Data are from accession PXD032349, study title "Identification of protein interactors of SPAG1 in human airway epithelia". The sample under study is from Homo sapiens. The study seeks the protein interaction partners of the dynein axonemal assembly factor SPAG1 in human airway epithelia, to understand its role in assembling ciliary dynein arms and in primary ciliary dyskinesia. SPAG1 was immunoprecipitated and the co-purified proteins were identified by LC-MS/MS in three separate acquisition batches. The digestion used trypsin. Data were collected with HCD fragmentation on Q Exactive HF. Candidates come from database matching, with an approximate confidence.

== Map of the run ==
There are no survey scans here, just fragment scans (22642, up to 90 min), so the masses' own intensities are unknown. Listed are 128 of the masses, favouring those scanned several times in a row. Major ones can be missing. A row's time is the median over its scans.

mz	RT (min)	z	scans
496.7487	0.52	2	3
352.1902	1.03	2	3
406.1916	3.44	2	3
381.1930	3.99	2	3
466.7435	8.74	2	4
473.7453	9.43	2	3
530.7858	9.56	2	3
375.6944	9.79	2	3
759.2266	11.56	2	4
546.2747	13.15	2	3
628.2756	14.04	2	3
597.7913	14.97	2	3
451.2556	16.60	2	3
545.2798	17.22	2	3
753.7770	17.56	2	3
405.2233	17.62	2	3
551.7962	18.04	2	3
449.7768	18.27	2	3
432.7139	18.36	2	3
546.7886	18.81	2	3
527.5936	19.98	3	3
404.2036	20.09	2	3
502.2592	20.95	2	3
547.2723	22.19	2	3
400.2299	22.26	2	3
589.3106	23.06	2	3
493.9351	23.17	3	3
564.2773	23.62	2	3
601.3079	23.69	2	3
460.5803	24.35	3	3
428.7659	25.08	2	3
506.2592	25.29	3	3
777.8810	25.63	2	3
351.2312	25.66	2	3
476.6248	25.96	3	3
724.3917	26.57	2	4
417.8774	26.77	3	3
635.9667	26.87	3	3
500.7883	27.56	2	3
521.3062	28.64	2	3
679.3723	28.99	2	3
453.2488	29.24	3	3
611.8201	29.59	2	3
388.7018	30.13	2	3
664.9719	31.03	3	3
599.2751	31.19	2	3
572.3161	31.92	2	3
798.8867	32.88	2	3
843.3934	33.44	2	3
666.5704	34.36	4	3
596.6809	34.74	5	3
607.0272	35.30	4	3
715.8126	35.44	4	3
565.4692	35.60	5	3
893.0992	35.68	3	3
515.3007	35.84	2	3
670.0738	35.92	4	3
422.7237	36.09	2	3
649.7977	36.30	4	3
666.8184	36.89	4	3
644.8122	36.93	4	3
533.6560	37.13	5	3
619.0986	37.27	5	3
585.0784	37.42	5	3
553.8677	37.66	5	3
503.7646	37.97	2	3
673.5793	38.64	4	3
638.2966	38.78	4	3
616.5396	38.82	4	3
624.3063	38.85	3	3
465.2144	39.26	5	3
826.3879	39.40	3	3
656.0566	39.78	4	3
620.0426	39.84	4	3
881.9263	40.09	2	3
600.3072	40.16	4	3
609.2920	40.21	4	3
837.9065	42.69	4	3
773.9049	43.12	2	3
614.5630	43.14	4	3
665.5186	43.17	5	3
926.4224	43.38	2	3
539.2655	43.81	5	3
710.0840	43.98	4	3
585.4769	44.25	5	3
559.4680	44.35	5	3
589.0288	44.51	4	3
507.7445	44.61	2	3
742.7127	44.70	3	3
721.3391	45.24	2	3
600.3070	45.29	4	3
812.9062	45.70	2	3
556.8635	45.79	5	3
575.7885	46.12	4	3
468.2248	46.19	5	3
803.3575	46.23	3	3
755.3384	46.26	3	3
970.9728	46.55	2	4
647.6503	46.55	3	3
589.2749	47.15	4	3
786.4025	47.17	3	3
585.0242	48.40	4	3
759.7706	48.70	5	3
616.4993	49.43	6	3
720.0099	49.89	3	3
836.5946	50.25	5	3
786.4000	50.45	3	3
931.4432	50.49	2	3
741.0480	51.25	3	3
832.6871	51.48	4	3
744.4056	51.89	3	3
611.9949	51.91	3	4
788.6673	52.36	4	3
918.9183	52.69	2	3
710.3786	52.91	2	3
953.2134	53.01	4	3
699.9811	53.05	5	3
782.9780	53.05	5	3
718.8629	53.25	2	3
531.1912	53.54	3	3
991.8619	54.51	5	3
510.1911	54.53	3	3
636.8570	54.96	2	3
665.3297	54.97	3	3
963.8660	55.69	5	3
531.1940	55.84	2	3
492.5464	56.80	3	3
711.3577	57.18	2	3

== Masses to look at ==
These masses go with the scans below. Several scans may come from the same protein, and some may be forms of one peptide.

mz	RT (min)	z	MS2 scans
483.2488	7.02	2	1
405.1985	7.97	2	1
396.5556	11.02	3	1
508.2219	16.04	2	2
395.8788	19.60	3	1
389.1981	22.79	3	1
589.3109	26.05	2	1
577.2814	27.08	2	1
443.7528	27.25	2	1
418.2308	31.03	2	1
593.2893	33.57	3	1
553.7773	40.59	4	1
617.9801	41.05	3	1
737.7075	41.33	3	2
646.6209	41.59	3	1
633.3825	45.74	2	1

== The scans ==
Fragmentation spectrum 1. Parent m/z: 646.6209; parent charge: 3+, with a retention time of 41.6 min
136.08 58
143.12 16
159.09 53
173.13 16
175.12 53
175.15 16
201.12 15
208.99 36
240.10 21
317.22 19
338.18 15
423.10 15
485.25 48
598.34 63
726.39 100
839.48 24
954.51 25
Peptide: QQYEQC(+57.02)M(+15.99)DLQLFYR
Confidence: 99%
Also possible: none in contention
Protein: Spectrin alpha chain, non-erythrocytic 1 (SPTAN1, Q13813)
Peak identities:
- 136.08: immonium Y
- 175.12: y1
- 240.10: b2-NH3
- 338.18: y2
- 423.10: int. C(+57.02)M(+15.99)D
- 485.25: y3
- 598.34: y4
- 726.39: y5
- 839.48: y6
- 954.51: y7

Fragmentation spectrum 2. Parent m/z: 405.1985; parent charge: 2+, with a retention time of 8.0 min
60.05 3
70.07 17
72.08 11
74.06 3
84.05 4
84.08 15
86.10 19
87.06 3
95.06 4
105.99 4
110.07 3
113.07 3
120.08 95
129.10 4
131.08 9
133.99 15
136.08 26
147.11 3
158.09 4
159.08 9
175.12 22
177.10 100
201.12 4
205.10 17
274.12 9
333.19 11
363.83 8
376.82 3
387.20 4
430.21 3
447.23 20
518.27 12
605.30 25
Peptide: GFSANSAR
Confidence: 99%
Also possible: none in contention
Protein: Keratin, type II cytoskeletal 6A (KRT6A, P02538) (or a close relative), a common contaminant
Peak identities:
- 60.05: immonium S
- 87.06: immonium N
- 120.08: immonium F
- 131.08: int. SA-CO
- 158.09: y1-NH3
- 159.08: int. SA
- 175.12: y1
- 177.10: a2
- 205.10: b2
- 274.12: b3-H2O
- 333.19: y3
- 430.21: y4-NH3
- 447.23: y4
- 518.27: y5
- 605.30: y6

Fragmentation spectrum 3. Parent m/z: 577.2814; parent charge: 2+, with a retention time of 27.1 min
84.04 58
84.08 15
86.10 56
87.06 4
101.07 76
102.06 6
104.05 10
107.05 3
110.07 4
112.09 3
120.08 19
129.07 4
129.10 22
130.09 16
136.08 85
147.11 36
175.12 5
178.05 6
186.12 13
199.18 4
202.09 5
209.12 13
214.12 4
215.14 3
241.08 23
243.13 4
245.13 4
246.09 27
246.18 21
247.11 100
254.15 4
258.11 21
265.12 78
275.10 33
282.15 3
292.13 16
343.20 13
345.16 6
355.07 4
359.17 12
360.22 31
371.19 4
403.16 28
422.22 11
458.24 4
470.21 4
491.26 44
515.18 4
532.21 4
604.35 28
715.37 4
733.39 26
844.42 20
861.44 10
Peptide: EYQELMNVK
Confidence: 99%
Also possible: none in contention
Protein: Keratin, type II cytoskeletal 6A (KRT6A, P02538) (or a close relative), a common contaminant
Peak identities:
- 84.04: immonium E-H2O
- 84.08: immonium K-NH3
- 86.10: immonium L/I
- 87.06: immonium N
- 101.07: immonium Q
- 102.06: a1
- 104.05: immonium M
- 129.10: y1-H2O
- 130.09: y1-NH3
- 136.08: immonium Y
- 147.11: y1
- 186.12: int. NV-CO
- 214.12: int. NV
- 215.14: int. EL-CO
- 243.13: int. EL
- 245.13: int. LM
- 246.09: int. MN
- 246.18: y2
- 258.11: int. QE
- 265.12: a2
- 275.10: b2-H2O
- 292.13: int. YQ
- 343.20: y3-NH3
- 345.16: int. MNV
- 359.17: int. LMN
- 360.22: y3
- 371.19: int. QEL
- 403.16: b3-H2O
- 422.22: y7-H2O++
- 458.24: int. LMNV
- 491.26: y4
- 532.21: b4-H2O
- 604.35: y5
- 715.37: y6-H2O
- 733.39: y6
- 844.42: y7-NH3
- 861.44: y7

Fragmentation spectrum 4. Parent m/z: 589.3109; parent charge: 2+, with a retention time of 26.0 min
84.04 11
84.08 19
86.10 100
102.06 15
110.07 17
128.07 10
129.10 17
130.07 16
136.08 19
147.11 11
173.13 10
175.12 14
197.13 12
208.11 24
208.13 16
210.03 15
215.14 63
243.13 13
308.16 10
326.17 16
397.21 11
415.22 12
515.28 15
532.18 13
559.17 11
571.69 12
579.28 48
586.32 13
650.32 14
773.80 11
Peptide: unknown

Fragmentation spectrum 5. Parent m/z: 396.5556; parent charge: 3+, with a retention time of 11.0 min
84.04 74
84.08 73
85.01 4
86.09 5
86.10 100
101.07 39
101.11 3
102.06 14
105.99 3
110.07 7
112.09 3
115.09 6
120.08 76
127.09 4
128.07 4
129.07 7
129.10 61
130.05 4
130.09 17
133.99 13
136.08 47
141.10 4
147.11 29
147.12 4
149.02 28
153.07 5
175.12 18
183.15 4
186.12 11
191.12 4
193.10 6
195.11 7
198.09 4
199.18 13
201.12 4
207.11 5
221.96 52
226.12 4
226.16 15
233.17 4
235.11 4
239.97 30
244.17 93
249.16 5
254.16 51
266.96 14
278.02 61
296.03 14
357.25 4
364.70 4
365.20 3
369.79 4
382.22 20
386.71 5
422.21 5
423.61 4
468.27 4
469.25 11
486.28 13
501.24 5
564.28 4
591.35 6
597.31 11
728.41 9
Peptide: RPQSQAYIPK
Confidence: 99%
Also possible: none in contention
Protein: Histo-blood group ABO system transferase (ABO, P16442)
Peak identities:
- 84.04: immonium Q-NH3
- 84.08: immonium K-NH3
- 86.10: immonium L/I
- 101.07: immonium Q
- 101.11: immonium K
- 112.09: immonium R-NH3
- 129.10: y1-H2O
- 130.09: y1-NH3
- 136.08: immonium Y
- 147.11: y1
- 226.12: b4-H2O++
- 226.16: y2-H2O
- 244.17: y2
- 254.16: b2
- 357.25: y3
- 365.20: b3-NH3
- 382.22: b3
- 469.25: b4
- 591.35: y5
- 597.31: b5

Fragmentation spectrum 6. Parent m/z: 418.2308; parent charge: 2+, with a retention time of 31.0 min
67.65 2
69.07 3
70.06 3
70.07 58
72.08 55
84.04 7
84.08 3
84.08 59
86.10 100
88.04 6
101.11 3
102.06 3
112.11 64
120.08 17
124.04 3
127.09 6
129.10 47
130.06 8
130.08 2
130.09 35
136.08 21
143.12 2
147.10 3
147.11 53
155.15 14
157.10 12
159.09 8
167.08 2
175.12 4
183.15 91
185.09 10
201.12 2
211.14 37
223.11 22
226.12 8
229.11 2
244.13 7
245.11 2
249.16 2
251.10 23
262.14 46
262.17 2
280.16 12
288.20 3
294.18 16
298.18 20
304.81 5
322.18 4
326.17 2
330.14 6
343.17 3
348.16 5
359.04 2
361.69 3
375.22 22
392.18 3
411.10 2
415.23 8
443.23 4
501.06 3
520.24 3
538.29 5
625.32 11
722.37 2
Peptide: IPSYLDK
Confidence: 85%
Also possible: LPSYLDK, 15%
I/L variants: identical fragment masses.
Protein: Thyroid hormone receptor beta (THRB, P10828) (or a close relative)
Peak identities, assuming the first:
- 70.07: immonium P
- 84.08: immonium K-NH3
- 86.10: immonium L/I
- 88.04: immonium D
- 101.11: immonium K
- 129.10: y1-H2O
- 130.09: y1-NH3
- 136.08: immonium Y
- 147.11: y1
- 157.10: int. PS-CO
- 167.08: int. PS-H2O
- 183.15: a2
- 185.09: int. PS
- 211.14: b2
- 223.11: int. SY-CO
- 244.13: y2-H2O
- 245.11: y2-NH3
- 251.10: int. SY
- 262.14: y2
- 280.16: b3-H2O
- 298.18: b3
- 330.14: int. PSY-H2O
- 348.16: int. PSY
- 361.69: y6++
- 375.22: y3
- 392.18: int. YLD
- 443.23: b4-H2O
- 538.29: y4
- 625.32: y5
- 722.37: y6

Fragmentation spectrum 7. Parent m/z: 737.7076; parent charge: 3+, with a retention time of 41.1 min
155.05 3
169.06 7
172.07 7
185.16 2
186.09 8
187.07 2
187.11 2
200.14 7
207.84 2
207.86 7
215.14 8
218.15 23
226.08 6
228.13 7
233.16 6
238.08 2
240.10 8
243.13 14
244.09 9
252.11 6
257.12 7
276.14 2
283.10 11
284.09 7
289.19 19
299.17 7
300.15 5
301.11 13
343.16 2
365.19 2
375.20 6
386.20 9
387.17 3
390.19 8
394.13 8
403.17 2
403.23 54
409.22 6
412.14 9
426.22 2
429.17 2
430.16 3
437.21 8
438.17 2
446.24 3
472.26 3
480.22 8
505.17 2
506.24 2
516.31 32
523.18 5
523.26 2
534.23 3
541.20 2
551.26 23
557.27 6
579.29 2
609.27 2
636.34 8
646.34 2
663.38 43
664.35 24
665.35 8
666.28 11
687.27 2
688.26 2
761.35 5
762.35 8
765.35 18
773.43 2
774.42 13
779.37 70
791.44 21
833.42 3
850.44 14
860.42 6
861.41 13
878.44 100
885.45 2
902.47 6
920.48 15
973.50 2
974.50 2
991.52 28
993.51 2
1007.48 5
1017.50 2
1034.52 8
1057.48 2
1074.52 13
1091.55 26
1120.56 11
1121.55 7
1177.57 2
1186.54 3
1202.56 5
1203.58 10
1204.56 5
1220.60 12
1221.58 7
Peptide: LGEHNIDVLEGNEQFINAAK
Confidence: 99%
Also possible: none in contention
Protein: Trypsin (P00761, Sus scrofa), a common contaminant
Peak identities:
- 169.06: int. GE-H2O
- 172.07: int. GN
- 186.09: int. NA
- 187.07: int. GE
- 200.14: y2-H2O
- 215.14: int. LE-CO
- 218.15: y2
- 226.08: int. NE-H2O
- 228.13: int. NI
- 243.13: int. LE
- 244.09: int. NE
- 252.11: int. HN
- 257.12: int. NAA
- 276.14: int. QF
- 283.10: int. EGN-H2O
- 289.19: y3
- 299.17: int. INA
- 300.15: b3
- 301.11: int. EGN
- 343.16: int. NID
- 365.19: int. HNI
- 375.20: int. FIN
- 386.20: y4-NH3
- 390.19: b7++
- 403.23: y4
- 409.22: a4
- 429.17: int. GNEQ
- 437.21: b4
- 446.24: int. FINA
- 480.22: int. HNID
- 516.31: y5
- 523.26: a5
- 534.23: b5-NH3
- 551.26: b5
- 663.38: y6
- 761.35: b7-H2O
- 774.42: y7-NH3
- 779.37: b7
- 791.44: y7
- 850.44: a8
- 860.42: b8-H2O
- 861.41: b8-NH3
- 878.44: b8
- 902.47: y8-H2O
- 920.48: y8
- 974.50: b9-NH3
- 991.52: b9
- 1017.50: y9-NH3
- 1034.52: y9
- 1074.52: y10-NH3
- 1091.55: y10
- 1120.56: b10
- 1220.60: y11

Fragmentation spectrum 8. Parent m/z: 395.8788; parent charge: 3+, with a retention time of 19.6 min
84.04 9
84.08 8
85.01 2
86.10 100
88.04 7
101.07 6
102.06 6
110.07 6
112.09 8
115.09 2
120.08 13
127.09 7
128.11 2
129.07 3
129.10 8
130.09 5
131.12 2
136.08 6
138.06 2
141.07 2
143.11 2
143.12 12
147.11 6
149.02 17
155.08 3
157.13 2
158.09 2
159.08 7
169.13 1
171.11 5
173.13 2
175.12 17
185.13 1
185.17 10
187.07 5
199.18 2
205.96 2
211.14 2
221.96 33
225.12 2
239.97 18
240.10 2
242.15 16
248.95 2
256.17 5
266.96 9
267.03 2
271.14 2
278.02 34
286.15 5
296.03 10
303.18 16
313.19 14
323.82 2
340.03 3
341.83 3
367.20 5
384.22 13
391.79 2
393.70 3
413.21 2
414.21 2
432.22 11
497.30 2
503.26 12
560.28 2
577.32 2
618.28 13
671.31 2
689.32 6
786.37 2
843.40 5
Peptide: LQAAIADAEQR
Confidence: 99%
Also possible: none in contention
Protein: Keratin, type II cytoskeletal 6A (KRT6A, P02538) (or a close relative), a common contaminant
Peak identities:
- 84.04: immonium E-H2O
- 86.10: immonium L/I
- 88.04: immonium D
- 101.07: immonium Q
- 102.06: immonium E
- 112.09: immonium R-NH3
- 157.13: int. AI-CO
- 158.09: y1-NH3
- 159.08: int. AD-CO
- 175.12: y1
- 185.13: int. AI
- 187.07: int. AD
- 225.12: b2-NH3
- 242.15: b2
- 256.17: int. AAI
- 271.14: int. QAA
- 286.15: y2-NH3
- 303.18: y2
- 313.19: b3
- 367.20: b4-NH3
- 384.22: b4
- 414.21: y3-H2O
- 432.22: y3
- 497.30: b5
- 503.26: y4
- 618.28: y5
- 671.31: y6-H2O
- 689.32: y6

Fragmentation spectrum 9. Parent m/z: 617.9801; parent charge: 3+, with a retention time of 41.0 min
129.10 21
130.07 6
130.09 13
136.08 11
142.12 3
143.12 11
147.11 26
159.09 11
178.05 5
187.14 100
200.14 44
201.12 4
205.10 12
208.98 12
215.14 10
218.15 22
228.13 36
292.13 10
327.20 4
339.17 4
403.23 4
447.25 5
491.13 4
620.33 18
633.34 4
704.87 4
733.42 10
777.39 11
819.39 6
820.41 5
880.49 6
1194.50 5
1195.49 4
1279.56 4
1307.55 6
Peptide: not identified

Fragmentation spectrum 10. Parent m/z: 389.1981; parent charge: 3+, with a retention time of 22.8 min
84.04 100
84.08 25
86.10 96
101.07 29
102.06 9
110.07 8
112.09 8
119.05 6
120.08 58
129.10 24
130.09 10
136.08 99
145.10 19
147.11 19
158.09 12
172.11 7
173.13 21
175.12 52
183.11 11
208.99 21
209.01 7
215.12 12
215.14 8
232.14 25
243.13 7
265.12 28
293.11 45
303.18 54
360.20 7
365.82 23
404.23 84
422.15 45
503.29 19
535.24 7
Peptide: YEELQVTAGR
Confidence: 99%
Also possible: none in contention
Protein: Keratin, type II cytoskeletal 6A (KRT6A, P02538) (or a close relative), a common contaminant
Peak identities:
- 84.04: immonium E-H2O
- 86.10: immonium L/I
- 101.07: immonium Q
- 102.06: immonium E
- 112.09: immonium R-NH3
- 136.08: immonium Y
- 158.09: y1-NH3
- 175.12: y1
- 215.12: y2-NH3
- 215.14: int. EL-CO
- 232.14: y2
- 243.13: int. EL
- 265.12: a2
- 293.11: b2
- 303.18: y3
- 404.23: y4
- 422.15: b3
- 503.29: y5
- 535.24: b4

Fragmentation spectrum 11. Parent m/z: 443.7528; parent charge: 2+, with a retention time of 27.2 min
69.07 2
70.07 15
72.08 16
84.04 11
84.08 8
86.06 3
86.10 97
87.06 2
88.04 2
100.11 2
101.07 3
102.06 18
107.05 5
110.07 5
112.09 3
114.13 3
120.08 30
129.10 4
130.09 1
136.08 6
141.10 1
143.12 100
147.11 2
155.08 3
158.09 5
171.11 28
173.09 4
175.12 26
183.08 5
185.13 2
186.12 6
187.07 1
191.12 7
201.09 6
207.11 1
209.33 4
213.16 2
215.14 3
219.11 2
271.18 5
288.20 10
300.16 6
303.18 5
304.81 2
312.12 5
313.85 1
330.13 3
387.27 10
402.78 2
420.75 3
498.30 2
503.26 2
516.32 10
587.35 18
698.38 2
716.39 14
Peptide: GLEAEVLR
Confidence: 99%
Also possible: none in contention
Protein: Myosin-14 (MYH14, Q7Z406)
Peak identities:
- 72.08: immonium V
- 84.04: immonium E-H2O
- 86.10: immonium L/I
- 102.06: immonium E
- 112.09: immonium R-NH3
- 143.12: a2
- 158.09: y1-NH3
- 171.11: b2
- 173.09: int. EA-CO
- 175.12: y1
- 183.08: int. EA-H2O
- 201.09: int. EA
- 213.16: int. VL
- 271.18: y2-NH3
- 288.20: y2
- 300.16: b3
- 312.12: int. EAE-H2O
- 330.13: int. EAE
- 387.27: y3
- 498.30: y4-H2O
- 516.32: y4
- 587.35: y5
- 698.38: y6-H2O
- 716.39: y6

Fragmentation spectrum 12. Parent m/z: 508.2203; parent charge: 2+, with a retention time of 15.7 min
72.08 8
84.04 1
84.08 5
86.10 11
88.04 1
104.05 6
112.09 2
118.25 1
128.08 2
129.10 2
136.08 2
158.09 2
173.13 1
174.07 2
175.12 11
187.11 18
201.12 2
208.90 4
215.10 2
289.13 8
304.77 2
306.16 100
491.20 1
Peptide: SVEYC(+57.02)AMR
Confidence: 85%
Also possible: none in contention
Protein: Coiled-coil domain-containing protein 141 (CCDC141, Q6ZP82)
Peak identities:
- 72.08: immonium V
- 84.04: immonium E-H2O
- 104.05: immonium M
- 112.09: immonium R-NH3
- 136.08: immonium Y
- 158.09: y1-NH3
- 175.12: y1
- 187.11: b2
- 289.13: y2-NH3
- 306.16: y2

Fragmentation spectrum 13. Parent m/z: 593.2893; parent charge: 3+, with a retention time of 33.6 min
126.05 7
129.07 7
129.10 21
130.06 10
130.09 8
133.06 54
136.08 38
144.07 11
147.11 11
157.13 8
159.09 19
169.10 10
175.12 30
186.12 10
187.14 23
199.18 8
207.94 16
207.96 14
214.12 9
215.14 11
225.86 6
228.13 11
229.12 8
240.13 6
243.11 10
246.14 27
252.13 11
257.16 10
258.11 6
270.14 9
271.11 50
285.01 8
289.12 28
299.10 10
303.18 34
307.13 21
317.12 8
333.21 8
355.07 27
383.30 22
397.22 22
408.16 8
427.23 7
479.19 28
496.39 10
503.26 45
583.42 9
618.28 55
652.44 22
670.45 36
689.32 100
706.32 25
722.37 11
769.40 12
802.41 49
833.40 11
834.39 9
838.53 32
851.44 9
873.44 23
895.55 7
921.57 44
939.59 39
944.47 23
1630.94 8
Relative to scan 8, the neutral mass is about 592.23 Da heavier. The peaks in common include that scan's y1, y2, y4, y5 and y6.
Peptide: KQC(+47.98)ANLQAAIADAEQR
Confidence: 90%
Also possible: none in contention
Protein: Keratin, type II cytoskeletal 6A (KRT6A, P02538) (or a close relative), a common contaminant
Peak identities:
- 175.12: y1
- 240.13: b2-NH3
- 252.13: y4++
- 257.16: b2
- 258.11: int. ADA
- 303.18: y2
- 408.16: b3
- 427.23: int. ANLQ
- 479.19: b4
- 503.26: y4
- 618.28: y5
- 689.32: y6
- 706.32: b6
- 802.41: y7
- 873.44: y8

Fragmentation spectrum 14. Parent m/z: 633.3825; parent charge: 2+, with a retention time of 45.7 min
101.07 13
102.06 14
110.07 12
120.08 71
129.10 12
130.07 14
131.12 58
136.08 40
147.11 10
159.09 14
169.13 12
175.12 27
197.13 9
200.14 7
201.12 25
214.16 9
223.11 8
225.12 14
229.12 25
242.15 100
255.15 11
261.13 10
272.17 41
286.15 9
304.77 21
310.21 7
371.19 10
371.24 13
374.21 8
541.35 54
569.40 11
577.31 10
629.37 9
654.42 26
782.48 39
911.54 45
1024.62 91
Peptide: LQLEQLGLVPR
Confidence: 99%
Also possible: none in contention
Protein: Protein FAM83A (FAM83A, Q86UY5)
Peak identities:
- 101.07: immonium Q
- 102.06: immonium E
- 169.13: int. VP-CO
- 175.12: y1
- 197.13: int. VP
- 214.16: a2
- 225.12: b2-NH3
- 242.15: b2
- 255.15: y2-NH3
- 272.17: y2
- 310.21: int. LVP
- 371.19: int. QLE
- 371.24: y3
- 541.35: y5
- 654.42: y6
- 782.48: y7
- 911.54: y8
- 1024.62: y9

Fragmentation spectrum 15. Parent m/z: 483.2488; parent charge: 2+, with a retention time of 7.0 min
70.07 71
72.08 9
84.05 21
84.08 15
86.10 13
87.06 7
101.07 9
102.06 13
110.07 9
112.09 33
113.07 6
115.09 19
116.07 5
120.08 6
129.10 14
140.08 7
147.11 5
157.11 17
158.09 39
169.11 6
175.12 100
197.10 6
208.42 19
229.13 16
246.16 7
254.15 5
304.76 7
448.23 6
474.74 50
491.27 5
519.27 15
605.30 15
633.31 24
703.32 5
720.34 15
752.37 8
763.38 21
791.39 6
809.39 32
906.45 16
Peptide: RGFSANSAR
Confidence: 99%
Also possible: none in contention
Protein: Keratin, type II cytoskeletal 6A (KRT6A, P02538) (or a close relative), a common contaminant
Peak identities:
- 87.06: immonium N
- 112.09: immonium R-NH3
- 120.08: immonium F
- 157.11: y1-H2O
- 158.09: y1-NH3
- 175.12: y1
- 197.10: b2-NH3
- 229.13: y2-NH3
- 246.16: y2
- 448.23: b4
- 474.74: prec-NH3++
- 491.27: a5
- 519.27: b5
- 605.30: y6
- 633.31: b6
- 703.32: b7-NH3
- 720.34: b7
- 752.37: y7
- 809.39: y8

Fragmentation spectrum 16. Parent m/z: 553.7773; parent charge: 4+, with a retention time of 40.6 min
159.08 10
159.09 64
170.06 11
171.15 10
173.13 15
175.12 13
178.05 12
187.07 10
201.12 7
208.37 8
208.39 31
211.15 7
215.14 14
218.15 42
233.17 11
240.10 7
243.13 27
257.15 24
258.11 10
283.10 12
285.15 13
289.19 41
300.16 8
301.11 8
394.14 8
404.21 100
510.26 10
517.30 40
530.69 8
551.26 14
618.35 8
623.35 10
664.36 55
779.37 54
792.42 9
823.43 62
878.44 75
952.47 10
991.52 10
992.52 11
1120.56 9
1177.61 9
Relative to scan 7, the neutral mass is about 0.98 Da heavier. Shared peaks include scan 7's b3, b5, b7, b8, b9, b10, y2 and y3. Moved by the same mass: that scan's y4 to 404.21, y5 to 517.30, y6 to 664.36, y7 to 792.42.
Peptide: LGEHNIDVLEGNEQFIN(+0.98)AAK
Confidence: 99%
Also possible: none in contention
Protein: Trypsin (P00761, Sus scrofa), a common contaminant
Peak identities:
- 187.07: int. GE
- 201.12: y2-NH3
- 215.14: int. LE-CO
- 218.15: y2
- 240.10: int. EQ-H2O
- 243.13: int. LE
- 258.11: int. EQ
- 283.10: int. EGN-H2O
- 289.19: y3
- 300.16: b3
- 301.11: int. EGN
- 404.21: y4
- 517.30: y5
- 551.26: b5
- 664.36: y6
- 779.37: b7
- 792.42: y7
- 878.44: b8
- 991.52: b9
- 992.52: b9 isotope
- 1120.56: b10

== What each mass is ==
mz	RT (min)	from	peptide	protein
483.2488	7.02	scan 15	RGFSANSAR	KRT6A (or a close relative), a contaminant
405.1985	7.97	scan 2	GFSANSAR	KRT6A (or a close relative), a contaminant
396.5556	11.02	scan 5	RPQSQAYIPK	ABO
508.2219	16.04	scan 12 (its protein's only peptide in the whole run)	SVEYC(+57.02)AMR	CCDC141 (rests on one peptide)
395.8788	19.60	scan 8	LQAAIADAEQR	KRT6A (or a close relative), a contaminant
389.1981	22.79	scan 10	YEELQVTAGR	KRT6A (or a close relative), a contaminant
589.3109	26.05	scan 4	unlabelled	-
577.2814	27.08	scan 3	EYQELMNVK	KRT6A (or a close relative), a contaminant
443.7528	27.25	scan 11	GLEAEVLR	MYH14
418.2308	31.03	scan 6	IPSYLDK	THRB (or a close relative)
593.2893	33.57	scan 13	KQC(+47.98)ANLQAAIADAEQR	KRT6A (or a close relative), a contaminant
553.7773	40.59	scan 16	LGEHNIDVLEGNEQFIN(+0.98)AAK	Trypsin (P00761) of Sus scrofa, a contaminant
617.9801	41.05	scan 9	unlabelled	-
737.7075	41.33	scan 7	LGEHNIDVLEGNEQFINAAK	Trypsin (P00761) of Sus scrofa, a contaminant
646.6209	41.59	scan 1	QQYEQC(+57.02)M(+15.99)DLQLFYR	SPTAN1
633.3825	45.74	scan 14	LQLEQLGLVPR	FAM83A

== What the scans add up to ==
- Scans 2, 3, 8, 10, 13 and 15: 6 peptides of Keratin, type II cytoskeletal 6A (KRT6A, P02538), a common contaminant. These scans cover residues 16-24, 360-369, 400-415 and 447-455 of its 564 residues. Each could also come from a close relative.